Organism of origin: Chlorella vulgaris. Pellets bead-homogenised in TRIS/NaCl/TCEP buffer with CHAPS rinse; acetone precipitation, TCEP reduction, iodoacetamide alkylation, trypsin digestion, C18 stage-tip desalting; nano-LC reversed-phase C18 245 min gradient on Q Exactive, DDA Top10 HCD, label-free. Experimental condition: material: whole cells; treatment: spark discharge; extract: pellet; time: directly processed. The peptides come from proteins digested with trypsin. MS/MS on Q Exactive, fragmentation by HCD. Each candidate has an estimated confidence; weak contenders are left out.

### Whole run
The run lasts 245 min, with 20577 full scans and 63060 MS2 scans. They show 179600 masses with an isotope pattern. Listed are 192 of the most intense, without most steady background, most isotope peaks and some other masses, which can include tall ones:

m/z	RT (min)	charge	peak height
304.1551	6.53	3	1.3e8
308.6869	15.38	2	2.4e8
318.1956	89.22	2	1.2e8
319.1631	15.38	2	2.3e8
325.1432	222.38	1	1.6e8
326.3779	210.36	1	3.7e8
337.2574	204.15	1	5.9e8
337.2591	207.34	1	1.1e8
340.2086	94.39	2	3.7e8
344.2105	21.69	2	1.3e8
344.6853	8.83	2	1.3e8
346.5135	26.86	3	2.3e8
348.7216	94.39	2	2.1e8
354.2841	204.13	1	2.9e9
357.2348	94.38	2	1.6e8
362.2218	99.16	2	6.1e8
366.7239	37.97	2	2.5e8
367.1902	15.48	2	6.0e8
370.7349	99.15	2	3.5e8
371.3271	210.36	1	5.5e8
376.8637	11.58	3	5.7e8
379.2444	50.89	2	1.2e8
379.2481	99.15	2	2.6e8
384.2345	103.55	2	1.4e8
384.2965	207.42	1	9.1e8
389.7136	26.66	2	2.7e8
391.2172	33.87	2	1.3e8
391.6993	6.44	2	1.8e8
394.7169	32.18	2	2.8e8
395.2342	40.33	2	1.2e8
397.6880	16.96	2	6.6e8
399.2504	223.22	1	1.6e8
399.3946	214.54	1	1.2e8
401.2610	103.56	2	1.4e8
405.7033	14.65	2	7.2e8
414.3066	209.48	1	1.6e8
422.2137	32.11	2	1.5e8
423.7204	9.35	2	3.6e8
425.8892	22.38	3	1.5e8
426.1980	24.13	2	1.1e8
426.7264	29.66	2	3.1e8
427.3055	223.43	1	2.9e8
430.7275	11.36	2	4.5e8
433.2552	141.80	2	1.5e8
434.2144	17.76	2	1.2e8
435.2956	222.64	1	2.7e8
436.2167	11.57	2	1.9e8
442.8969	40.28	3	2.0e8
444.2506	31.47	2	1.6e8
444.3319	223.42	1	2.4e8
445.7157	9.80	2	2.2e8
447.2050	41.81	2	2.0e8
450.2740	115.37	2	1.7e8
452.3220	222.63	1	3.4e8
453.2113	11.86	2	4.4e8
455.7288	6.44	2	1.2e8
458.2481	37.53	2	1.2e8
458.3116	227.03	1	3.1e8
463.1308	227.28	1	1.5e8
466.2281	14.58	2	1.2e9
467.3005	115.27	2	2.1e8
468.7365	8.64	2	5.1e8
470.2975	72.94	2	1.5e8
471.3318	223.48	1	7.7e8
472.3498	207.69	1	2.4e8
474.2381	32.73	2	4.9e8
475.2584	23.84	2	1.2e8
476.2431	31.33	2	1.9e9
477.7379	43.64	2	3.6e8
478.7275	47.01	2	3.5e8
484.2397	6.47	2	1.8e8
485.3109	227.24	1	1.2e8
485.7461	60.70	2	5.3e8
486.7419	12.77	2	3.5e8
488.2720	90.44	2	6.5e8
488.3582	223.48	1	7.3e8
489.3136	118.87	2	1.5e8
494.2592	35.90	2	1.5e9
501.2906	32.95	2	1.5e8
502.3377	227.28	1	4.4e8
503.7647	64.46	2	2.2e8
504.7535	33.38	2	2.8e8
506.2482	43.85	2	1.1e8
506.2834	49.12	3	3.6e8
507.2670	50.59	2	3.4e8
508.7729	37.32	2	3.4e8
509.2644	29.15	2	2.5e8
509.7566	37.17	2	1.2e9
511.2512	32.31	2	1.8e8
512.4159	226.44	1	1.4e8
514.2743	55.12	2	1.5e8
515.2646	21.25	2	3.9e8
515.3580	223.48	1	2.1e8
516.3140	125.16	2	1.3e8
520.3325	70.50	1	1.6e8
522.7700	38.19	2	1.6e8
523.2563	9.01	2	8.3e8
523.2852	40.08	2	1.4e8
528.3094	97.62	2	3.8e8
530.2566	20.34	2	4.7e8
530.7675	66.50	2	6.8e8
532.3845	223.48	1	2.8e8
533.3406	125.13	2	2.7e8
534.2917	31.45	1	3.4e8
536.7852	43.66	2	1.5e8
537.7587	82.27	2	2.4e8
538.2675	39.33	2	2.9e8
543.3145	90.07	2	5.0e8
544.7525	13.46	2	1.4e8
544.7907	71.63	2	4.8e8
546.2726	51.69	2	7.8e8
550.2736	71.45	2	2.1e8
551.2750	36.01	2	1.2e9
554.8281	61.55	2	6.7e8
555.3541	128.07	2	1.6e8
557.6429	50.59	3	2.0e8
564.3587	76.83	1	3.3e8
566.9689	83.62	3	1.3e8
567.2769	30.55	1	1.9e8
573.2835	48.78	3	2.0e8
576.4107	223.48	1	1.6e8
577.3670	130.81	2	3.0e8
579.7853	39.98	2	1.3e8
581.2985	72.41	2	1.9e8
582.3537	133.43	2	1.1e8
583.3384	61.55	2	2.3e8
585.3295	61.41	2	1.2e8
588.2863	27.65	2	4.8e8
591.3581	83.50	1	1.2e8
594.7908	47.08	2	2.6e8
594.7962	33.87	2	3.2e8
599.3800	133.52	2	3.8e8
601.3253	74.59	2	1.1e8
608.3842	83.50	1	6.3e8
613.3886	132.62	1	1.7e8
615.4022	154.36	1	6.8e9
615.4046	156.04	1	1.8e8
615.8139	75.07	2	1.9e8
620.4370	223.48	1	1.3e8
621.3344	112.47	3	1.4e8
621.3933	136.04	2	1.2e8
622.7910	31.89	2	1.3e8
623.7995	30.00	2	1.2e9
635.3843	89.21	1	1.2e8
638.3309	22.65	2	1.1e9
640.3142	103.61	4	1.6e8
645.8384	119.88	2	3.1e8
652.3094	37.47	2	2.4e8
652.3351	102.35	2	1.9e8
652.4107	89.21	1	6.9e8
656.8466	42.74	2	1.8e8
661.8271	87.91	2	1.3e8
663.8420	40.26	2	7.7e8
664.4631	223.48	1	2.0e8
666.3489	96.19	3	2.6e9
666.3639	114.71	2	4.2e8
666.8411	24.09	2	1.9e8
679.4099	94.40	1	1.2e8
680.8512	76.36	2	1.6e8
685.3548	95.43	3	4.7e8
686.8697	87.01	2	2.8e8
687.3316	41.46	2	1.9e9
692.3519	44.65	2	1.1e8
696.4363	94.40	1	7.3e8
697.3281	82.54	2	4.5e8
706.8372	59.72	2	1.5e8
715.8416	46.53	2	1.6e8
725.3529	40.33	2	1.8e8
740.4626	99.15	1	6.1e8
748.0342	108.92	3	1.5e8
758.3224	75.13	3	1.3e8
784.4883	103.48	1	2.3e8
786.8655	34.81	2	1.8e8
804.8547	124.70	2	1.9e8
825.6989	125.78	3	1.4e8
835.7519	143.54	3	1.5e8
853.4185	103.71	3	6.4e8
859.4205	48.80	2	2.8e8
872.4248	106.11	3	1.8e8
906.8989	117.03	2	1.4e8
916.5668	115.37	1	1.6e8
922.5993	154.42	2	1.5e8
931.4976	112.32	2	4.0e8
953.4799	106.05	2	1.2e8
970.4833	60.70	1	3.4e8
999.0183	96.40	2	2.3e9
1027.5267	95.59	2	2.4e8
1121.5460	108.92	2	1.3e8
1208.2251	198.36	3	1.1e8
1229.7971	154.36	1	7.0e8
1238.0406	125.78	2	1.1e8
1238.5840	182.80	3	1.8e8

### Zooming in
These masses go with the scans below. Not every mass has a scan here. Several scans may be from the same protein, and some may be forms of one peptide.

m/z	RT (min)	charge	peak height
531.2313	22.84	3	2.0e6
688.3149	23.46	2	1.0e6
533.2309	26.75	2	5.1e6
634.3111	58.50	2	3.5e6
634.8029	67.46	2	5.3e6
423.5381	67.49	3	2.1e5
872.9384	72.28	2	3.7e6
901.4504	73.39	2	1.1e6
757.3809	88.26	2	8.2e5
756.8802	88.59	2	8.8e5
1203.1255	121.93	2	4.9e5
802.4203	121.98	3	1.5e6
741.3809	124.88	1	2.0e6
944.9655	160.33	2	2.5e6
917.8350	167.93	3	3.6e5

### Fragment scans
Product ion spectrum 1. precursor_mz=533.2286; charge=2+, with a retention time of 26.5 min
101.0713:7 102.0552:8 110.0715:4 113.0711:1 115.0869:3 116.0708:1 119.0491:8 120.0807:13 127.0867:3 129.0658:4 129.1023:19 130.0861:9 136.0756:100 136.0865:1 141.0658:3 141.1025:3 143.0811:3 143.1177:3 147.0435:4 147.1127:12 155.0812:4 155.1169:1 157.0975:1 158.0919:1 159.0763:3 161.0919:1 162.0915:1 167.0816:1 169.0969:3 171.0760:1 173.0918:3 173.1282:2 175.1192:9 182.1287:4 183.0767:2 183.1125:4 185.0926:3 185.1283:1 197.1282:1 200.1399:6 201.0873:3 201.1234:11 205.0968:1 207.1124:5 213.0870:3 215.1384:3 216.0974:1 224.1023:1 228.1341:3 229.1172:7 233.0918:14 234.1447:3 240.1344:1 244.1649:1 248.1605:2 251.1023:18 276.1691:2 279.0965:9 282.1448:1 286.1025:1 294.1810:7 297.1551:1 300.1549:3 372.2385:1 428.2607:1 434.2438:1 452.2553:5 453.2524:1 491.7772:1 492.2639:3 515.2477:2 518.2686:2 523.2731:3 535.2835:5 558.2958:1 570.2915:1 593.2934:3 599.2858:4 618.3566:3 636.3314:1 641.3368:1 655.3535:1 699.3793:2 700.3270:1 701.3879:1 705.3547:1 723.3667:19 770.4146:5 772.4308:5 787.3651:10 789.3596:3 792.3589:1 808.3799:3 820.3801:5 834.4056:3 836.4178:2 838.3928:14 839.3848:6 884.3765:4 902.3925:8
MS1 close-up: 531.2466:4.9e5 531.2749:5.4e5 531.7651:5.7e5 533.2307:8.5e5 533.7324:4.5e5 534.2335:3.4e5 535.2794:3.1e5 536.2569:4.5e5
Identified fragments:
ion	m/z
Imm-Y	136.0756
y1-H2O+	129.1023
y7-CH4SO+	723.3667
a2+	251.1023
y8-CH4SO+	838.3928
Imm-F	120.0807
y1+	147.1127
y7+	787.3651
y1-NH3+	130.0861
b2+	279.0965
y8+	902.3925
y2+	294.1810
y5-CH4SO+	535.2835
y5+	599.2858
y8-H2O+	884.3765
internal-GT	159.0763
internal-GT-H2O	141.0658
y2-H2O+	276.1691
y6-CH4SO+	636.3314
y6+	700.3270
y4-H2O+	434.2438
Match: YDSTM[Oxidation]GTFK
Est. probability: 0.90
Protein: Glyceraldehyde-3-phosphate dehydrogenase (D9Q98_009981, A0A9D4TFY7)

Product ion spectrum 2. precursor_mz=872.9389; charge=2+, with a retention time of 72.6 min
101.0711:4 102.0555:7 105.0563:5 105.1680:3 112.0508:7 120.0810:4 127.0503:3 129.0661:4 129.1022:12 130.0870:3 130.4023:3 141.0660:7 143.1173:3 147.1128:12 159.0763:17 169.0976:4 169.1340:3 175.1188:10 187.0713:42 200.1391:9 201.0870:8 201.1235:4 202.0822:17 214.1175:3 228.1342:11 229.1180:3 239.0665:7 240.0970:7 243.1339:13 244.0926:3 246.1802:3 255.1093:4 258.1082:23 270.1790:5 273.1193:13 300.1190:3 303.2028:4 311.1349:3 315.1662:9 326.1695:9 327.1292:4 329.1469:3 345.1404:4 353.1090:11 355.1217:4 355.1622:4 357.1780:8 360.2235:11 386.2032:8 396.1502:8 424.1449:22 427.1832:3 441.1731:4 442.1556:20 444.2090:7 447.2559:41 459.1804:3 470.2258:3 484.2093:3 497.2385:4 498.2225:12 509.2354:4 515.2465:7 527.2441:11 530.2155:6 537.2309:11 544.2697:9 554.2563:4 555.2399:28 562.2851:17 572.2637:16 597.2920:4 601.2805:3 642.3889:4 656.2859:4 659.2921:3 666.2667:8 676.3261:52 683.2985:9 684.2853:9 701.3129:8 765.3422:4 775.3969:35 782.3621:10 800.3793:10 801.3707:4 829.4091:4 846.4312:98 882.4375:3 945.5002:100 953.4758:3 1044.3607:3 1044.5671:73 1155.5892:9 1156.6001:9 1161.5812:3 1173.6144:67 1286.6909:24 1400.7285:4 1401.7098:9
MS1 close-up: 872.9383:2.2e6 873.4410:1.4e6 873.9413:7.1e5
Identified fragments:
ion	m/z
y10+	945.5002
y9+	846.4312
y11+	1044.5671
y12+	1173.6144
y7+	676.3261
b2+	187.0713
y5+	447.2559
y8+	775.3969
b6-NH3+	555.2399
y13+	1286.6909
b3+	258.1082
b5-NH3+	442.1556
a2+	159.0763
internal-SN	202.0822
y6+	562.2851
b6+	572.2637
internal-LE	243.1339
internal-ASN	273.1193
y1+	147.1128
y1-H2O+	129.1022
y4+	360.2235
internal-NL	228.1342
b8-H2O+	782.3621
b8+	800.3793
internal-SNL	315.1662
b7-NH3+	684.2853
y6-H2O+	544.2697
b7-H2O+	683.2985
internal-NL-CO	200.1391
internal-ASNL	386.2032
b7+	701.3129
internal-EA	201.0870
internal-NLE	357.1780
Imm-E	102.0555
b3-H2O+	240.0970
internal-SNLE	444.2090
internal-VVA	270.1790
b4-H2O+	327.1292
b6-H2O+	554.2563
b5-H2O+	441.1731
b4+	345.1404
internal-ASN-H2O	255.1093
y9-NH3+	829.4091
y3+	303.2028
internal-EV-CO	201.1235
y14+	1400.7285
internal-EV	229.1180
b5+	459.1804
internal-VND	329.1469
y1-NH3+	130.0870
internal-VN	214.1175
y2+	246.1802
Match: GEASNLEVVAVNDSGGVK
Est. probability: 0.99
Protein: Glyceraldehyde-3-phosphate dehydrogenase (D9Q98_009981, A0A9D4TFY7)

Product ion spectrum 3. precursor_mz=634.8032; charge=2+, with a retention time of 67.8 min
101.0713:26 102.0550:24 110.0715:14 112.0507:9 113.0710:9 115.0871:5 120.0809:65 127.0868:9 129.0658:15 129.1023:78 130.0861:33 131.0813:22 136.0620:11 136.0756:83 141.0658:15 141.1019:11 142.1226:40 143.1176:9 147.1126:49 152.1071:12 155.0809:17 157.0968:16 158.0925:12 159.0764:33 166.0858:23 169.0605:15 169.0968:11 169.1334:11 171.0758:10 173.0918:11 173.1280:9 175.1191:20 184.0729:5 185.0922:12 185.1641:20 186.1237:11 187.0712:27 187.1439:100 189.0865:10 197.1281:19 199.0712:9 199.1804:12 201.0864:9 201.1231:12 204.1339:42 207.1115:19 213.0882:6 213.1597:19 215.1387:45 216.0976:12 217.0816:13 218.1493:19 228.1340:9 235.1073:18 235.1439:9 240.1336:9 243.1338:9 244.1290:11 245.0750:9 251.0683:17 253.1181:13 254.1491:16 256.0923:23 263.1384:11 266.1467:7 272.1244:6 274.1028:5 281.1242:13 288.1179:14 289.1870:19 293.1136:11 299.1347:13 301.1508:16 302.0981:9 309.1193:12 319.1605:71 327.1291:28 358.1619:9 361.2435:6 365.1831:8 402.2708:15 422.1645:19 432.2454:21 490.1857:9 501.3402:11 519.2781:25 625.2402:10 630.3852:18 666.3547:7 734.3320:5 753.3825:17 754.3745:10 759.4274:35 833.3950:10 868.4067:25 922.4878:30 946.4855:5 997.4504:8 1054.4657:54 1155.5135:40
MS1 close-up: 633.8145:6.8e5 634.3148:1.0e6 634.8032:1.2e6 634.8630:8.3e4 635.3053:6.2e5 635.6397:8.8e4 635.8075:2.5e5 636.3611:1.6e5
Identified fragments:
ion	m/z
a2+	187.1439
y1-H2O+	129.1023
y3+	319.1605
Imm-F	120.0809
y10+	1054.4657
y1+	147.1126
b2+	215.1387
y2+	204.1339
y11+	1155.5135
y1-NH3+	130.0861
y8+	868.4067
y5+	519.2781
Imm-E	102.0550
y4+	432.2454
b2-H2O+	197.1281
y7+	753.3825
y3-H2O+	301.1508
b3-H2O+	254.1491
internal-TGE	288.1179
y2-H2O+	186.1237
internal-GED	302.0981
y9+	997.4504
y6+	666.3547
Match: ITGEDSFSIN[Deamidated]GK
Est. probability: 0.99
Protein: Glyceraldehyde-3-phosphate dehydrogenase (D9Q98_009981, A0A9D4TFY7)

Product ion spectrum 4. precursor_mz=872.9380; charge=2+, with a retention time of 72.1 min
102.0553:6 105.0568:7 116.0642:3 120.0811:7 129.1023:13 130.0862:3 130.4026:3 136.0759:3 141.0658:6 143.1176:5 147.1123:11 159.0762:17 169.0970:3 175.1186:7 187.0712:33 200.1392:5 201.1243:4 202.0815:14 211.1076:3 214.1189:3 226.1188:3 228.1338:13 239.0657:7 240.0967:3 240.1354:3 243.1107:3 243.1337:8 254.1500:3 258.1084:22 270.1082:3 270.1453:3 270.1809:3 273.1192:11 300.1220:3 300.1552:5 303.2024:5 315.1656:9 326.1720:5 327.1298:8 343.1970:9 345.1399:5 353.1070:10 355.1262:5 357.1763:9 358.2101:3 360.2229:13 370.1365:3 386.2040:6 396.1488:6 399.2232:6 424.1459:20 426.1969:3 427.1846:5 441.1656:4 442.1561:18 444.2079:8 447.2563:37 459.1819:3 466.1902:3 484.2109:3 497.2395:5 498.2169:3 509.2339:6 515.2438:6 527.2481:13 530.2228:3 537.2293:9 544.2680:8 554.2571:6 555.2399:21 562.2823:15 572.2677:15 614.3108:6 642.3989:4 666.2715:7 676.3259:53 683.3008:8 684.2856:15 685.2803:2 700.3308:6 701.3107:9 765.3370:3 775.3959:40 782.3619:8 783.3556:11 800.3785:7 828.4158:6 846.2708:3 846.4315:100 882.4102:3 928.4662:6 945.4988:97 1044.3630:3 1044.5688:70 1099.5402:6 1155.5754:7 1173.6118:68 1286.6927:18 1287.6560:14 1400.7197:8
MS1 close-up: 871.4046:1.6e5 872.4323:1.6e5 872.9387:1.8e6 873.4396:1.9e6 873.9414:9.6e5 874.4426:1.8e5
The same precursor as scan 2. Recurring here: that scan's y6+, y7+, y8+, y9+, y10+, y11+, y12+ and y13+.
Identified fragments:
ion	m/z
y9+	846.4315
y10+	945.4988
y11+	1044.5688
y12+	1173.6118
y7+	676.3259
y8+	775.3959
y5+	447.2563
b2+	187.0712
b3+	258.1084
b6-NH3+	555.2399
y13+	1286.6927
b5-NH3+	442.1561
a2+	159.0762
y6+	562.2823
b7-NH3+	684.2856
b6+	572.2677
internal-SN	202.0815
y4+	360.2229
y1-H2O+	129.1023
internal-NL	228.1338
y1+	147.1123
b8-NH3+	783.3556
internal-ASN	273.1192
y4-NH3+	343.1970
internal-SNL	315.1656
internal-NLE	357.1763
b7+	701.3107
internal-LE	243.1337
b7-H2O+	683.3008
y6-H2O+	544.2680
b8-H2O+	782.3619
internal-SNLE	444.2079
b4-H2O+	327.1298
b8+	800.3785
y9-H2O+	828.4158
internal-ASNL	386.2040
b6-H2O+	554.2571
internal-EVVA	399.2232
Imm-E	102.0553
y10-NH3+	928.4662
internal-NL-CO	200.1392
y3+	303.2024
b4+	345.1399
y1-NH3+	130.0862
b3-H2O+	240.0967
internal-VN	214.1189
internal-VVA	270.1809
b5+	459.1819
Match: GEASNLEVVAVNDSGGVK
Est. probability: 0.99
Protein: Glyceraldehyde-3-phosphate dehydrogenase (D9Q98_009981, A0A9D4TFY7)

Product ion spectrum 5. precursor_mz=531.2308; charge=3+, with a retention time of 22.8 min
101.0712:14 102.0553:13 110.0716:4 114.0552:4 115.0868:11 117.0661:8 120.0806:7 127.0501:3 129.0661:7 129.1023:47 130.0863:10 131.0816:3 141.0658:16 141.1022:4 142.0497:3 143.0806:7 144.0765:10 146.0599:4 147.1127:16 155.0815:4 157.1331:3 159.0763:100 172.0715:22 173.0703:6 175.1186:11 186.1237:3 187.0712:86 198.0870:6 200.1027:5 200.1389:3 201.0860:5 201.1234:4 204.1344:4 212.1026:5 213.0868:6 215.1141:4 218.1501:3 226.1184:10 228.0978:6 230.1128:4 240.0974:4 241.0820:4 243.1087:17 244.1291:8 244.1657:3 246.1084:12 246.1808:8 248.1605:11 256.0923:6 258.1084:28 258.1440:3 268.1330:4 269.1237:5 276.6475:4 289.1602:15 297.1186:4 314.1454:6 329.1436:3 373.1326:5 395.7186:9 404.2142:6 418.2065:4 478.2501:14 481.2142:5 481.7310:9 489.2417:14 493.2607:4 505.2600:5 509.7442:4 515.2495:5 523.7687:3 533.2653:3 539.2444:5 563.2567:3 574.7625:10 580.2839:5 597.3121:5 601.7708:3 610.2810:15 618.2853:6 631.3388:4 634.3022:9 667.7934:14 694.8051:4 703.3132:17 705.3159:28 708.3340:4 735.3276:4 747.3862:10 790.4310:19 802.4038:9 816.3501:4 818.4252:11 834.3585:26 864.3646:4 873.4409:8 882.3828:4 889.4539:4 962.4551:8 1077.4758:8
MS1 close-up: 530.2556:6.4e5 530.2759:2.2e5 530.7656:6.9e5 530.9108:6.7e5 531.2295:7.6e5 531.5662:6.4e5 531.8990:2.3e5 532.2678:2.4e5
Identified fragments:
ion	m/z
a2+	159.0763
b2+	187.0712
y6+	705.3159
b3+	258.1084
y7+	834.3585
y13++	703.3132
y2+	289.1602
y11++	610.2810
y12++	667.7934
y4+	489.2417
Imm-E	102.0553
internal-AA-CO	115.0868
y1+	175.1186
y10++	574.7625
y8++	481.7310
y8+	962.4551
internal-DK	244.1291
y9+	1077.4758
internal-AA	143.0806
y5+	618.2853
internal-EA	201.0860
b4+	373.1326
y9++	539.2444
b3-H2O+	240.0974
a3+	230.1128
y3+	418.2065
y7-H2O+	816.3501
y13-NH3++	694.8051
internal-AADA	329.1436
y11-NH3++	601.7708
internal-KE	258.1440
Match: DAADAADKESEAENR
Est. probability: 0.99
Protein: Calreticulin (D9Q98_002351, A0A9D4TW90)

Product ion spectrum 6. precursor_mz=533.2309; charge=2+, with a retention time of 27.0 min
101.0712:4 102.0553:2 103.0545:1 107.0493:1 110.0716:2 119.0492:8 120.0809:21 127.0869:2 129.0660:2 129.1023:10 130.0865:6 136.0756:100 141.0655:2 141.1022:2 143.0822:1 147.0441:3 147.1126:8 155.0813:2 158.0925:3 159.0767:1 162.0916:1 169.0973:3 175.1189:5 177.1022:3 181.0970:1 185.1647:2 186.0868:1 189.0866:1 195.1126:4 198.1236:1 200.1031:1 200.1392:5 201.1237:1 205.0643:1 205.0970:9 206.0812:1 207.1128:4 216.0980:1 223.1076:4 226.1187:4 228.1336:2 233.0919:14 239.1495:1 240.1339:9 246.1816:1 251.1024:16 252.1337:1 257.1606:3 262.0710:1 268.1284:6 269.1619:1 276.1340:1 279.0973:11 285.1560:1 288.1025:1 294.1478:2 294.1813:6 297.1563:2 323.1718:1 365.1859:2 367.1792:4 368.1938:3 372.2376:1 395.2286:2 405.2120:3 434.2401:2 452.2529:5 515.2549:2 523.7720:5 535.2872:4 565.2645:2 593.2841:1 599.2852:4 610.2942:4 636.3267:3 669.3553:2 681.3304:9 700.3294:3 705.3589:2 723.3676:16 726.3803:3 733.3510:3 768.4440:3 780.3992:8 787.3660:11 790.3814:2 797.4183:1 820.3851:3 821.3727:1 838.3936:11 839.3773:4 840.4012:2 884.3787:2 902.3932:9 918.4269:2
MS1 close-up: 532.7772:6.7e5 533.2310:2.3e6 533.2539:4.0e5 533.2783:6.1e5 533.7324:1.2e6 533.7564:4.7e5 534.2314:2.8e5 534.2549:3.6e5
The same precursor as scan 1. The peaks in common include scan 1's b2+, y1+, y2+, y5+, y6+, y7+ and y8+.
Identified fragments:
ion	m/z
Imm-Y	136.0756
Imm-F	120.0809
a2+	251.1024
y7-CH4SO+	723.3676
y8-CH4SO+	838.3936
b2+	279.0973
y7+	787.3660
y1-H2O+	129.1023
y8+	902.3932
y1+	147.1126
y1-NH3+	130.0865
y2+	294.1813
y4+	452.2529
y5-CH4SO+	535.2872
y5+	599.2852
y6+	700.3294
y8-H2O+	884.3787
internal-GT-H2O	141.0655
y3+	395.2286
y4-H2O+	434.2401
internal-GT	159.0767
internal-ST	189.0866
internal-M[Oxidation]G	205.0643
Match: YDSTM[Oxidation]GTFK
Est. probability: 0.99
Protein: Glyceraldehyde-3-phosphate dehydrogenase (D9Q98_009981, A0A9D4TFY7)
Apparently also in the isolation window: FGAGPAAEAM[Oxidation]K, 2+, precursor 533.25. Ions: b2+ 205.0970, b3+ 276.1340, y2+ 294.1478, y3+ 365.1859, y5+ 565.2645, y7+ 733.3510, y8+ 790.3814

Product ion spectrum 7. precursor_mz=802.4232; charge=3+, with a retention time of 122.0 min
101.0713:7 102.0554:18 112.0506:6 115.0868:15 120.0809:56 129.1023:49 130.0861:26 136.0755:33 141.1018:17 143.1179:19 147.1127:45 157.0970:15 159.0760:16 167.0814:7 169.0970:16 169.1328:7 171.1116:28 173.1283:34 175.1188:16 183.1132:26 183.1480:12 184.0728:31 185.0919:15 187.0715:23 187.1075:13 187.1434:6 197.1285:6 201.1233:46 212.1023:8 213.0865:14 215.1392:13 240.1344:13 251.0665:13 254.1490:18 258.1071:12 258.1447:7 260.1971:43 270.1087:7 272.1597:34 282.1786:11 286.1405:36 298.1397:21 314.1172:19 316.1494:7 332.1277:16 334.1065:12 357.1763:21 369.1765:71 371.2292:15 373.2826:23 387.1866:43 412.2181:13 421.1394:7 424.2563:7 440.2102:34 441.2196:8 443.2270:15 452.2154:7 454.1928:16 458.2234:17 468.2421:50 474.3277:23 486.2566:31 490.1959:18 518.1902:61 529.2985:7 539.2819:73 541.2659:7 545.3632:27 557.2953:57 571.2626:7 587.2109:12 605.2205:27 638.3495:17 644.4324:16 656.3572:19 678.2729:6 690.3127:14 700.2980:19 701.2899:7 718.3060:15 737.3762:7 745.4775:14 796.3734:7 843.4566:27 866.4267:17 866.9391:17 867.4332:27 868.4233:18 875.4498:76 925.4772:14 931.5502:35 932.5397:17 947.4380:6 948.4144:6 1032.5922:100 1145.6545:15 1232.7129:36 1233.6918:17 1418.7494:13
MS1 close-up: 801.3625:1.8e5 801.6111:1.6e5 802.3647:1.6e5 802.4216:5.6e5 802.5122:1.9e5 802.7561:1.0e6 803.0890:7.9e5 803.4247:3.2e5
Identified fragments:
ion	m/z
y10+	1032.5922
y17++	875.4498
b6-H2O+	539.2819
b4-H2O+	369.1765
internal-PSM[Oxidation]GE	518.1902
b6+	557.2953
b5-H2O+	468.2421
y1-H2O+	129.1023
internal-VT	201.1233
y1+	147.1127
y2+	260.1971
b4+	387.1866
b3+	286.1405
y12+	1232.7129
y9+	931.5502
internal-VT-CO	173.1283
internal-TVA	272.1597
b5+	486.2566
internal-VA	171.1116
y17-CH4SO++	843.4566
y5+	545.3632
y17-NH3++ iso1	867.4332
internal-PSM[Oxidation]GES	605.2205
internal-VT-H2O	183.1132
y1-NH3+	130.0861
y4+	474.3277
y3+	373.2826
b2+	187.0715
internal-DVT-H2O	298.1397
internal-VA-CO	143.1179
internal-PSM[Oxidation]-H2O	314.1172
b7+	656.3572
internal-TVA-H2O	254.1490
Imm-E	102.0554
b7-H2O+	638.3495
y17-NH3++	866.9391
y6+	644.4324
a2+	159.0760
internal-PSM[Oxidation]	332.1277
internal-PS	185.0919
internal-VTVA	371.2292
internal-PS-CO	157.0970
y7+	745.4775
internal-IT	215.1392
y14+	1418.7494
internal-M[Oxidation]GE	334.1065
internal-PS-H2O	167.0814
a3+	258.1447
internal-VP-CO	169.1328
internal-SM[Oxidation]GE	421.1394
internal-DVT	316.1494
a6+	529.2985
y3++	187.1434
internal-VP	197.1285
Match: ADVTVAVPSM[Oxidation]GESITEGTVATILK
Est. probability: 0.98
Protein: dihydrolipoyllysine-residue succinyltransferase (D9Q98_006027, A0A9D4TXB7)

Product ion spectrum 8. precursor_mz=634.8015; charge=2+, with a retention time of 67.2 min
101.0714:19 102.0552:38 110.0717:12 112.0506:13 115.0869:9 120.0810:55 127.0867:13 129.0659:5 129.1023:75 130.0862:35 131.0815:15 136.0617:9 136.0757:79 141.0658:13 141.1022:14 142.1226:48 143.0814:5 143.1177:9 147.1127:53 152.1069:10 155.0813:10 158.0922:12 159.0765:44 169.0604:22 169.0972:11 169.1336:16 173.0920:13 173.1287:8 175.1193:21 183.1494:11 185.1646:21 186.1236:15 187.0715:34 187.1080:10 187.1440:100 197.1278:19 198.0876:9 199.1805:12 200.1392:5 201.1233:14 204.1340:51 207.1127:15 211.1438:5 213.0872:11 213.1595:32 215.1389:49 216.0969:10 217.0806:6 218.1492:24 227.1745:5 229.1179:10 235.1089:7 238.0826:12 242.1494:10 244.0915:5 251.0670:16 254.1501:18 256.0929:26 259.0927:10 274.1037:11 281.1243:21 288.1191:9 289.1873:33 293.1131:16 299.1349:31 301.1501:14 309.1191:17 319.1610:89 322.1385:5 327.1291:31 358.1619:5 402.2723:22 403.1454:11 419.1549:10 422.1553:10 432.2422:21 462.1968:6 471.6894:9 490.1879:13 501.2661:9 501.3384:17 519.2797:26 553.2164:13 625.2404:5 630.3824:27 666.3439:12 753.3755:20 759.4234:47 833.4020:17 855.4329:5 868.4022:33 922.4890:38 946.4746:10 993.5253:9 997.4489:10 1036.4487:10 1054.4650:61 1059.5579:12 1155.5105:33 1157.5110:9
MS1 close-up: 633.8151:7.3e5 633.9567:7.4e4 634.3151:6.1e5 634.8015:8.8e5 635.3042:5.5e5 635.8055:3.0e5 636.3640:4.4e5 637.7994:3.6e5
The same precursor as scan 3. Shared peaks include that scan's y4+, y5+, y6+, y7+, y8+, y9+, y10+ and y11+.
Identified fragments:
ion	m/z
a2+	187.1440
y3+	319.1610
y1-H2O+	129.1023
y10+	1054.4650
Imm-F	120.0810
y1+	147.1127
y2+	204.1340
b2+	215.1389
Imm-E	102.0552
y1-NH3+	130.0862
y8+	868.4022
y11+	1155.5105
y5+	519.2797
y4+	432.2422
y7+	753.3755
b2-H2O+	197.1278
b3-H2O+	254.1501
y2-H2O+	186.1236
y3-H2O+	301.1501
y6+	666.3439
internal-TGED	403.1454
y2-NH3+	187.1080
y9+	997.4489
y10-H2O+	1036.4487
internal-TGE	288.1191
y5-H2O+	501.2661
internal-SFS	322.1385
Match: ITGEDSFSIN[Deamidated]GK
Est. probability: 0.99
Protein: Glyceraldehyde-3-phosphate dehydrogenase (D9Q98_009981, A0A9D4TFY7)

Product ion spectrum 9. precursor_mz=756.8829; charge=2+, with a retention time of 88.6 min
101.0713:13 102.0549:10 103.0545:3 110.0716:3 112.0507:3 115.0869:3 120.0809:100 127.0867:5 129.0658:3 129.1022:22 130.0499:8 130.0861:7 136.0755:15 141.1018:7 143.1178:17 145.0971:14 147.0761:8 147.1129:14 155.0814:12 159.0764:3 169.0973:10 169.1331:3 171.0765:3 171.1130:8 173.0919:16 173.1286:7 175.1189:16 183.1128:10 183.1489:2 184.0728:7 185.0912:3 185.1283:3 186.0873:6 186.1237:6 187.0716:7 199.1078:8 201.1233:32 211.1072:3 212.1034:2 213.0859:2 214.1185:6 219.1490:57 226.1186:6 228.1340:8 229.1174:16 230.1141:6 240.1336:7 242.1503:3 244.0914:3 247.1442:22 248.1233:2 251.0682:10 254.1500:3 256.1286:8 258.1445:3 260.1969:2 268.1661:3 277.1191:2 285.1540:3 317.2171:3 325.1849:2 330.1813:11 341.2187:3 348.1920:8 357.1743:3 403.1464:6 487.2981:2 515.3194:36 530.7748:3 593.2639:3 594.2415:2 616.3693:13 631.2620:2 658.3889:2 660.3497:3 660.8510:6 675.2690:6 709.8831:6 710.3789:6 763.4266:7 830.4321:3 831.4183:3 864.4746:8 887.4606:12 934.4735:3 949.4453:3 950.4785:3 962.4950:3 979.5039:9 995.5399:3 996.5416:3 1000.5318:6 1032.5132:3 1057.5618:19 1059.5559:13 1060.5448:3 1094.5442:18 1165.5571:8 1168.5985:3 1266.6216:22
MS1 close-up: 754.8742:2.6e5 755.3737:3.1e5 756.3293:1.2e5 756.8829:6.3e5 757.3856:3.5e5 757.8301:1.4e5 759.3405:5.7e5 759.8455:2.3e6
Identified fragments:
ion	m/z
Imm-F	120.0809
a2+	219.1490
y5+	515.3194
internal-VT	201.1233
y12+	1266.6216
y1-H2O+	129.1022
b2+	247.1442
y10+	1094.5442
internal-GL-CO	143.1178
internal-TA	173.0919
internal-TA-CO	145.0971
y1+	147.1129
y6+	616.3693
internal-TA-H2O	155.0814
b3-H2O+	330.1813
internal-VT-H2O	183.1128
y9+	979.5039
y8+	864.4746
internal-GL	171.1130
y11+	1165.5571
b3+	348.1920
internal-TP	199.1078
internal-PTG	256.1286
internal-VT-CO	173.1286
y7+	763.4266
internal-AD	187.0716
y1-NH3+	130.0861
internal-TADD	403.1464
internal-TG	159.0764
internal-TPTG	357.1743
y3+	317.2171
y9-NH3+	962.4950
y2+	260.1969
b6-H2O+	631.2620
Match: FVTADDTFTPTGLK
Est. probability: 0.99
Protein: Calreticulin (D9Q98_002351, A0A9D4TW90)

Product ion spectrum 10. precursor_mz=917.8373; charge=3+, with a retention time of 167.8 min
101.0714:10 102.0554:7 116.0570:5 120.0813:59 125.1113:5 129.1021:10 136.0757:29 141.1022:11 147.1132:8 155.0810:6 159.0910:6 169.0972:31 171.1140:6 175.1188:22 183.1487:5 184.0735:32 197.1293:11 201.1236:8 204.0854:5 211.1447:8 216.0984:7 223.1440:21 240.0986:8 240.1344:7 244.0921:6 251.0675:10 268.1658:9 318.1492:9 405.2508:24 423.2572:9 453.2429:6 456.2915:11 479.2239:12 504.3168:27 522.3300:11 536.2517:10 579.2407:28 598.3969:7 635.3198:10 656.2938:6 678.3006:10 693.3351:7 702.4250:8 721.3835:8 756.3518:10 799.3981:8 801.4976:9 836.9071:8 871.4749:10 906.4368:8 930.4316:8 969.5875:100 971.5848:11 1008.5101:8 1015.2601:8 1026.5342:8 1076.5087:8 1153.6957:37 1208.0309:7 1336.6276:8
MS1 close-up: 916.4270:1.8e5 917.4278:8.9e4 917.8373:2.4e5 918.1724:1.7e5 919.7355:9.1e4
Identified fragments: none made
Match: no confident match

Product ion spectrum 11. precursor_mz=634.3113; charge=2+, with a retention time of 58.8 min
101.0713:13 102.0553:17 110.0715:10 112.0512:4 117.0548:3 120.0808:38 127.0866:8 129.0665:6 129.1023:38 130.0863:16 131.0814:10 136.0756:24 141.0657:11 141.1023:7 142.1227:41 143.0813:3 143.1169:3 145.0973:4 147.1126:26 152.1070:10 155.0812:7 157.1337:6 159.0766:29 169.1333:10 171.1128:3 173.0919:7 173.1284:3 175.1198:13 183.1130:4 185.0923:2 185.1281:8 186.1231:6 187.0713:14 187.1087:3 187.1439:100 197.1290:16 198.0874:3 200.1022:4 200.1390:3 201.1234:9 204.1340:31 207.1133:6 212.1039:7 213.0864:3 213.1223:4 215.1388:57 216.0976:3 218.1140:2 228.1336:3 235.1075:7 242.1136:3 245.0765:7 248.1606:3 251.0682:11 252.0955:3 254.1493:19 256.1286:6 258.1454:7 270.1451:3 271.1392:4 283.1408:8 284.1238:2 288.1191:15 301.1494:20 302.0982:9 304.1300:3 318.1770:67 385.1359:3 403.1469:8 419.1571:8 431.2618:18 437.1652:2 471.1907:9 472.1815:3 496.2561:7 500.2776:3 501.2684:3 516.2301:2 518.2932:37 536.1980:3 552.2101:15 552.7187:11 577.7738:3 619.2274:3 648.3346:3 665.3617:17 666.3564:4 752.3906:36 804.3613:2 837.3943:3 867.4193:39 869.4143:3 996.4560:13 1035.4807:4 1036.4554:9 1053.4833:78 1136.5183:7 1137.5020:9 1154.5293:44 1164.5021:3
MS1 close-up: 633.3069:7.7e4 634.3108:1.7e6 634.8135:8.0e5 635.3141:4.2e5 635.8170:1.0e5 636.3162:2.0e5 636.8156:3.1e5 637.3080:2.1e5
Relative to scan 8, the neutral mass is about 0.98 Da lighter. Shared peaks include scan 8's b2+, y1+ and y2+. Moved by the same mass: that scan's y3+ to 318.1770, y4+ to 431.2618, y5+ to 518.2932, y6+ to 665.3617, y7+ to 752.3906.
Identified fragments:
ion	m/z
a2+	187.1439
y10+	1053.4833
y3+	318.1770
b2+	215.1388
y11+	1154.5293
y8+	867.4193
y1-H2O+	129.1023
Imm-F	120.0808
y5+	518.2932
y7+	752.3906
y2+	204.1340
internal-TG	159.0766
y1+	147.1126
y3-NH3+	301.1494
b3-H2O+	254.1493
y4+	431.2618
Imm-E	102.0553
y6+	665.3617
b2-H2O+	197.1290
y1-NH3+	130.0863
internal-TGE	288.1191
internal-GE	187.0713
y9+	996.4560
internal-TG-H2O	141.0657
internal-TG-CO	131.0814
internal-GED	302.0982
y10-NH3+	1036.4554
y11-NH3+	1137.5020
internal-SI	201.1234
internal-TGED	403.1469
internal-ED	245.0765
y11-H2O+	1136.5183
internal-SF	235.1075
y2-H2O+	186.1231
internal-SF-CO	207.1133
y10-H2O+	1035.4807
internal-SI-H2O	183.1130
y11++	577.7738
y2-NH3+	187.1087
internal-SI-CO	173.1284
y6-NH3+	648.3346
internal-IN	228.1336
y5-H2O+	500.2776
y5-NH3+	501.2684
internal-IN-CO	200.1390
internal-DSFS	437.1652
b5+	516.2301
Match: ITGEDSFSINGK
Est. probability: 0.99
Protein: Glyceraldehyde-3-phosphate dehydrogenase (D9Q98_009981, A0A9D4TFY7)

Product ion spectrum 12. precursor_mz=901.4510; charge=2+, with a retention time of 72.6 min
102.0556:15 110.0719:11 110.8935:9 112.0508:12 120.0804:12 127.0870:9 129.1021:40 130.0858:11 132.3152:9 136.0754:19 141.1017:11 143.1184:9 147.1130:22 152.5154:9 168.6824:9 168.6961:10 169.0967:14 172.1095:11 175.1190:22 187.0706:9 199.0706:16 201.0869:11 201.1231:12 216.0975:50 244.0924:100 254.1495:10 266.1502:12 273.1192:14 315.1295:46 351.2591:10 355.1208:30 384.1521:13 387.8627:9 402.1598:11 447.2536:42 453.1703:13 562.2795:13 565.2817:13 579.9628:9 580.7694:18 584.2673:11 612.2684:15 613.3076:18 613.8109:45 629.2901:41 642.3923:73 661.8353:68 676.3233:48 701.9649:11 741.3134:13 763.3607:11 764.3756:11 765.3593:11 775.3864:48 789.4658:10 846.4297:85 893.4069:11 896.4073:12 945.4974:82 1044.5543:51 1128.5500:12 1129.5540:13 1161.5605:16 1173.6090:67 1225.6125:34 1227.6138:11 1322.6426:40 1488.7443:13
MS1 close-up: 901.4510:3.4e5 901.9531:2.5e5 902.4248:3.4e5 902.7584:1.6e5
Against scan 2, the neutral mass is about 57.02 Da heavier. Recurring here: that scan's y5+, y6+, y7+, y8+, y9+, y10+, y11+ and y12+. Moved by the same mass: scan 2's b2+ to 244.0924, b3+ to 315.1295, b4+ to 402.1598, b6+ to 629.2901.
Identified fragments:
ion	m/z
b2+	244.0924
y9+	846.4297
y10+	945.4974
y12+	1173.6090
y11+	1044.5543
a2+	216.0975
y7+	676.3233
y8+	775.3864
b3+	315.1295
y5+	447.2536
b6+	629.2901
y1-H2O+	129.1021
y1+	147.1130
b6-NH3+	612.2684
Imm-E	102.0556
internal-ASN	273.1192
b4-H2O+	384.1521
b7-NH3+	741.3134
y6+	562.2795
y1-NH3+	130.0858
internal-EA	201.0869
b4+	402.1598
Match: [Carbamidomethyl]-GEASNLEVVAVNDSGGVK
Est. probability: 0.55
Lower-ranked matches: GE[Carbamidomethyl]ASNLEVVAVNDSGGVK (prob. 0.15)
Same sequence; the site is what is uncertain.
Protein: Glyceraldehyde-3-phosphate dehydrogenase (D9Q98_009981, A0A9D4TFY7), if the peptide is right

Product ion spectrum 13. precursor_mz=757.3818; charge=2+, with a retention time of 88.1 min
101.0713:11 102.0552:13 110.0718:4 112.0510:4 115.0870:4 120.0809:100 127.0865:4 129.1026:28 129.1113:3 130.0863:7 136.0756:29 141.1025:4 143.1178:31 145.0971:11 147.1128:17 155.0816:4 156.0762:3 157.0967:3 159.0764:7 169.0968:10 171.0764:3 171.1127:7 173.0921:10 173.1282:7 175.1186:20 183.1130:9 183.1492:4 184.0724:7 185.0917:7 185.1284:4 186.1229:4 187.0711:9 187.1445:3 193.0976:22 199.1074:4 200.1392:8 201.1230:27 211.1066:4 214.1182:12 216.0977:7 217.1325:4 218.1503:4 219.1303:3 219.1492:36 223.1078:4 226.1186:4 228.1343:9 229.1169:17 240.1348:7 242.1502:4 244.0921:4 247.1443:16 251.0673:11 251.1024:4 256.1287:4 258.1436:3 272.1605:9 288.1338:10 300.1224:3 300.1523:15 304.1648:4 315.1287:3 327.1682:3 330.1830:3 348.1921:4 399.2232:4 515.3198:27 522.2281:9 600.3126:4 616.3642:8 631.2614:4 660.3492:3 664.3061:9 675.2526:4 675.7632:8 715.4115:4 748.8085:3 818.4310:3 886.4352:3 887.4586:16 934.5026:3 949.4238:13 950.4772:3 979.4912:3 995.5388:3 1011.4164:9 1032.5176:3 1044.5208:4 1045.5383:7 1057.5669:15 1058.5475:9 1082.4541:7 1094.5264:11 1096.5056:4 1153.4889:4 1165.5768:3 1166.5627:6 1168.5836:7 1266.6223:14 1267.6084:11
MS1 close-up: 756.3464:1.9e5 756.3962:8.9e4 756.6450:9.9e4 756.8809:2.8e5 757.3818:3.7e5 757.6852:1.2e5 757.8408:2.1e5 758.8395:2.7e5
Identified fragments:
ion	m/z
Imm-F	120.0809
a2+	219.1492
y1-H2O+	129.1026
y5+	515.3198
y1+	147.1128
b2+	247.1443
y12+	1266.6223
internal-VTA	272.1605
y6+	616.3642
y1-NH3+	130.0863
b3+	348.1921
internal-PTG	256.1287
y11+	1165.5768
b3-H2O+	330.1830
Match: FVTADDTFTPTGLK selected as M+1
Est. probability: 0.90
Protein: Calreticulin (D9Q98_002351, A0A9D4TW90)

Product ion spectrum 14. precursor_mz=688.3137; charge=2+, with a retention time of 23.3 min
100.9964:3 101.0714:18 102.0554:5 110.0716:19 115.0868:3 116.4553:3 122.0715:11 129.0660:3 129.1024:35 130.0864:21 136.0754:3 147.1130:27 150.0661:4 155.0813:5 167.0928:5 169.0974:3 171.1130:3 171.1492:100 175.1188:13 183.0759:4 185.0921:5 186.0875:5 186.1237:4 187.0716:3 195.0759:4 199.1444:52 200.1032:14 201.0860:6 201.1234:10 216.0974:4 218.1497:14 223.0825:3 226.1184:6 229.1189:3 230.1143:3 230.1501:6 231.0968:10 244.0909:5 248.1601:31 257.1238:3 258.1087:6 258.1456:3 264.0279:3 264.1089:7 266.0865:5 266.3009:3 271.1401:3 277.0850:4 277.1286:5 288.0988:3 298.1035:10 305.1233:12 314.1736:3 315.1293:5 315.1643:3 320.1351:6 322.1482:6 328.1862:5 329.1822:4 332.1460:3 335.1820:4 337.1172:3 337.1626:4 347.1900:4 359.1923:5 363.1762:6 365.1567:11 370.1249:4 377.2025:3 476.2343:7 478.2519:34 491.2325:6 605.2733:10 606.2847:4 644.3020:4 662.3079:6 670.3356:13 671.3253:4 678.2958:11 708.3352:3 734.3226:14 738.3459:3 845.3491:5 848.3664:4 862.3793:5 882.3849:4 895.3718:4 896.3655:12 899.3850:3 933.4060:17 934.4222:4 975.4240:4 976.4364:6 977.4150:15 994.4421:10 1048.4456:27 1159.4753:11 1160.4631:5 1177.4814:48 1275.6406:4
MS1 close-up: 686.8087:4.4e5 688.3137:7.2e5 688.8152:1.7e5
Identified fragments:
ion	m/z
a2+	171.1492
b2+	199.1444
y10+	1177.4814
y1-H2O+	129.1024
y1+	147.1130
y9+	1048.4456
y1-NH3+	130.0864
Imm-Q	101.0714
y8+	933.4060
y6+	734.3226
internal-AQ	200.1032
y2+	218.1497
y10-H2O+	1159.4753
y5+	605.2733
y2-NH3+	201.1234
y4+	476.2343
internal-EA	201.0860
internal-QE	258.1087
Imm-E	102.0554
internal-DAQ	315.1293
y7+	862.3793
y10-NH3+	1160.4631
y7-NH3+	845.3491
b3+	328.1862
y3-H2O+	329.1822
internal-EA-H2O	183.0759
y3+	347.1900
b8-H2O+	882.3849
internal-DA	187.0716
internal-VE	229.1189
internal-QE-CO	230.1143
Match: VVEDAQEEEEAK
Est. probability: 0.99
Protein: Calreticulin (D9Q98_002351, A0A9D4TW90)

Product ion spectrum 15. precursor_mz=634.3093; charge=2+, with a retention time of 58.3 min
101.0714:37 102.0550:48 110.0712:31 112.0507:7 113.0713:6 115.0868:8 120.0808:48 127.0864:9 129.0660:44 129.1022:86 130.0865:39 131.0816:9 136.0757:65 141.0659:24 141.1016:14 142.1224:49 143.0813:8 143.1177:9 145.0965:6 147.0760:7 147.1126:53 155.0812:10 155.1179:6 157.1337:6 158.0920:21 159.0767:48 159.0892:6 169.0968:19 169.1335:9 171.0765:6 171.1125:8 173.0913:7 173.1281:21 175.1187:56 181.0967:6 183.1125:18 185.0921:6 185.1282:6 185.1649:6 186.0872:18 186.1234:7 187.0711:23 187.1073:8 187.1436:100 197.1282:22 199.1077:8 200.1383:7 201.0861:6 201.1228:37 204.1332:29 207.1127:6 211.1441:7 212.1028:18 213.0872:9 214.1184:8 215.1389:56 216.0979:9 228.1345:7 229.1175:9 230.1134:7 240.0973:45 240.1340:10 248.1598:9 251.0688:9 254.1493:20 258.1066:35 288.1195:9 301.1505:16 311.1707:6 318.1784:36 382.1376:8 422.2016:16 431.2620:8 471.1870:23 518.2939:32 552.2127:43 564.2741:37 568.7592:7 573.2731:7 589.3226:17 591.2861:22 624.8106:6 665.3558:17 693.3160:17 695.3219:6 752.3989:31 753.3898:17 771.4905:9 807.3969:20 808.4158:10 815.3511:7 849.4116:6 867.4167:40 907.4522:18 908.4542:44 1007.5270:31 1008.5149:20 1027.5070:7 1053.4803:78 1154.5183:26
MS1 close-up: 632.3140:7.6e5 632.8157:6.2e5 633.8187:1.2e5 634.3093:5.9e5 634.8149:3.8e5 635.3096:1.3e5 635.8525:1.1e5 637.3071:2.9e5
Same precursor as scan 11. The peaks in common include that scan's y3+, y4+, y5+, y6+, y7+, y8+, y10+ and y11+.
Identified fragments:
ion	m/z
a2+	187.1436
y1-H2O+	129.1022
y10+	1053.4803
b2+	215.1389
y1+	147.1126
Imm-E	102.0550
Imm-F	120.0808
y8+	867.4167
y1-NH3+	130.0865
y3+	318.1784
y5+	518.2939
y7+	752.3989
y2+	204.1332
y11+	1154.5183
b2-H2O+	197.1282
b3-H2O+	254.1493
y6+	665.3558
y3-NH3+	301.1505
internal-TGE	288.1195
y4+	431.2620
y2-NH3+	187.1073
y2-H2O+	186.1234
y11-H2O++	568.7592
y8-H2O+	849.4116
Match: ITGEDSFSINGK
Est. probability: 0.99
Protein: Glyceraldehyde-3-phosphate dehydrogenase (D9Q98_009981, A0A9D4TFY7)

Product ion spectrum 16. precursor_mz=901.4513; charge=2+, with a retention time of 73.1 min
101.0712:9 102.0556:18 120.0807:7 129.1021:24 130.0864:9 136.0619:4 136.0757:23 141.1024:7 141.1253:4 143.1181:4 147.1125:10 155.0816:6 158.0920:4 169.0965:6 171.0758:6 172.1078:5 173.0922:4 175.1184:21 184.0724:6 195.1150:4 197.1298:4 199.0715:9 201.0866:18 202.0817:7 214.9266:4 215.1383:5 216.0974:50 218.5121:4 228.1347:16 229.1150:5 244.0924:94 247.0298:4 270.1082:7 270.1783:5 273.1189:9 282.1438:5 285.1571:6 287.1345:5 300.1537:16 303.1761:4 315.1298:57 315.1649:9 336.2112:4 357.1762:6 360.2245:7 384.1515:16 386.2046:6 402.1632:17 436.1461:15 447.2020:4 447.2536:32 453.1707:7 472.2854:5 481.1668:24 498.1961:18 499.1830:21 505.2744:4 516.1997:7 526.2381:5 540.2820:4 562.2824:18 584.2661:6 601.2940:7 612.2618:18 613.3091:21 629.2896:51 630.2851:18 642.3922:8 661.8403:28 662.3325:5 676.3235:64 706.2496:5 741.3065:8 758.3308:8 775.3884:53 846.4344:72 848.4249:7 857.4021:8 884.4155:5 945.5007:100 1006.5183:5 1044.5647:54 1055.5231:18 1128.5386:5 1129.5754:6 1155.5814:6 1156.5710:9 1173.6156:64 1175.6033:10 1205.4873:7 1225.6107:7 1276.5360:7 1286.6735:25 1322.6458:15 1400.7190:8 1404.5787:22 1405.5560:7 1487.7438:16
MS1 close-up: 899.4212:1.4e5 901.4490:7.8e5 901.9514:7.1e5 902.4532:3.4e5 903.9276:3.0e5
Against scan 2, the neutral mass is about 57.02 Da heavier. The peaks in common include that scan's y7+, y8+, y9+, y10+, y11+, y12+, y13+ and y14+. Shifted by that mass: scan 2's b2+ to 244.0924, b3+ to 315.1298, b4+ to 402.1632, b5+ to 516.1997, b6+ to 629.2896.
Identified fragments:
ion	m/z
y10+	945.5007
b2+	244.0924
y9+	846.4344
y7+	676.3235
y12+	1173.6156
b3+	315.1298
y11+	1044.5647
y8+	775.3884
b6+	629.2896
a2+	216.0974
y5+	447.2536
y13+	1286.6735
y1-H2O+	129.1021
b5-NH3+	499.1830
b6-NH3+	612.2618
b5-H2O+	498.1961
internal-EA	201.0866
Imm-E	102.0556
y6+	562.2824
b4+	402.1632
y15+	1487.7438
b4-H2O+	384.1515
internal-NL	228.1347
y1+	147.1125
internal-ASN	273.1189
y1-NH3+	130.0864
y12-NH3+	1156.5710
internal-SNL	315.1649
b7-NH3+	741.3065
b7+	758.3308
y14+	1400.7190
b8+	857.4021
y4+	360.2245
a6+	601.2940
internal-SN	202.0817
b5+	516.1997
internal-ASNL	386.2046
internal-SN-H2O	184.0724
internal-AVN	285.1571
internal-NLE	357.1762
y12-H2O+	1155.5814
internal-VVA	270.1783
a3+	287.1345
internal-EA-CO	173.0922
Match: [Carbamidomethyl]-GEASNLEVVAVNDSGGVK
Est. probability: 0.60
Lower-ranked matches: GE[Carbamidomethyl]ASNLEVVAVNDSGGVK (prob. 0.10)
Same sequence; the site is what is uncertain.
Protein: Glyceraldehyde-3-phosphate dehydrogenase (D9Q98_009981, A0A9D4TFY7), if the peptide is right

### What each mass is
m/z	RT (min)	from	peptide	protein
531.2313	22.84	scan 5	DAADAADKESEAENR	Calreticulin (A0A9D4TW90)
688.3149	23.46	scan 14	VVEDAQEEEEAK	Calreticulin (A0A9D4TW90)
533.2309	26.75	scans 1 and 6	YDSTM[Oxidation]GTFK	Glyceraldehyde-3-phosphate dehydrogenase (A0A9D4TFY7)
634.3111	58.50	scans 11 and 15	ITGEDSFSINGK	Glyceraldehyde-3-phosphate dehydrogenase (A0A9D4TFY7)
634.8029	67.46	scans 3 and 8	ITGEDSFSIN[Deamidated]GK	Glyceraldehyde-3-phosphate dehydrogenase (A0A9D4TFY7)
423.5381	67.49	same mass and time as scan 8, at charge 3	ITGEDSFSIN[Deamidated]GK	Glyceraldehyde-3-phosphate dehydrogenase (A0A9D4TFY7)
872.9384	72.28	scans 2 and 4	GEASNLEVVAVNDSGGVK	Glyceraldehyde-3-phosphate dehydrogenase (A0A9D4TFY7)
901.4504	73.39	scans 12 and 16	[Carbamidomethyl]-GEASNLEVVAVNDSGGVK (uncertain)	Glyceraldehyde-3-phosphate dehydrogenase (A0A9D4TFY7), if the peptide is right
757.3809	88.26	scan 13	FVTADDTFTPTGLK selected as M+1	Calreticulin (A0A9D4TW90)
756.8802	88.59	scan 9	FVTADDTFTPTGLK	Calreticulin (A0A9D4TW90)
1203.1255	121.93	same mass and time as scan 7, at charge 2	ADVTVAVPSM[Oxidation]GESITEGTVATILK	dihydrolipoyllysine-residue succinyltransferase (A0A9D4TXB7)
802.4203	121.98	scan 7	ADVTVAVPSM[Oxidation]GESITEGTVATILK	dihydrolipoyllysine-residue succinyltransferase (A0A9D4TXB7)
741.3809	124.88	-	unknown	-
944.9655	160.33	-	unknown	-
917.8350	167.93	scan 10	unknown	-

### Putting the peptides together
- Scans 1, 2, 3, 4, 6, 8, 11 and 15: 3 peptides of Glyceraldehyde-3-phosphate dehydrogenase (D9Q98_009981, A0A9D4TFY7). These scans cover residues 92-109, 117-125 and 130-141 of its 406 residues. Scans 12 and 16 may belong here too.
- Scans 5, 9, 13 and 14: 3 peptides of Calreticulin (D9Q98_002351, A0A9D4TW90). These scans cover residues 103-116, 394-405 and 439-453 of its 456 residues.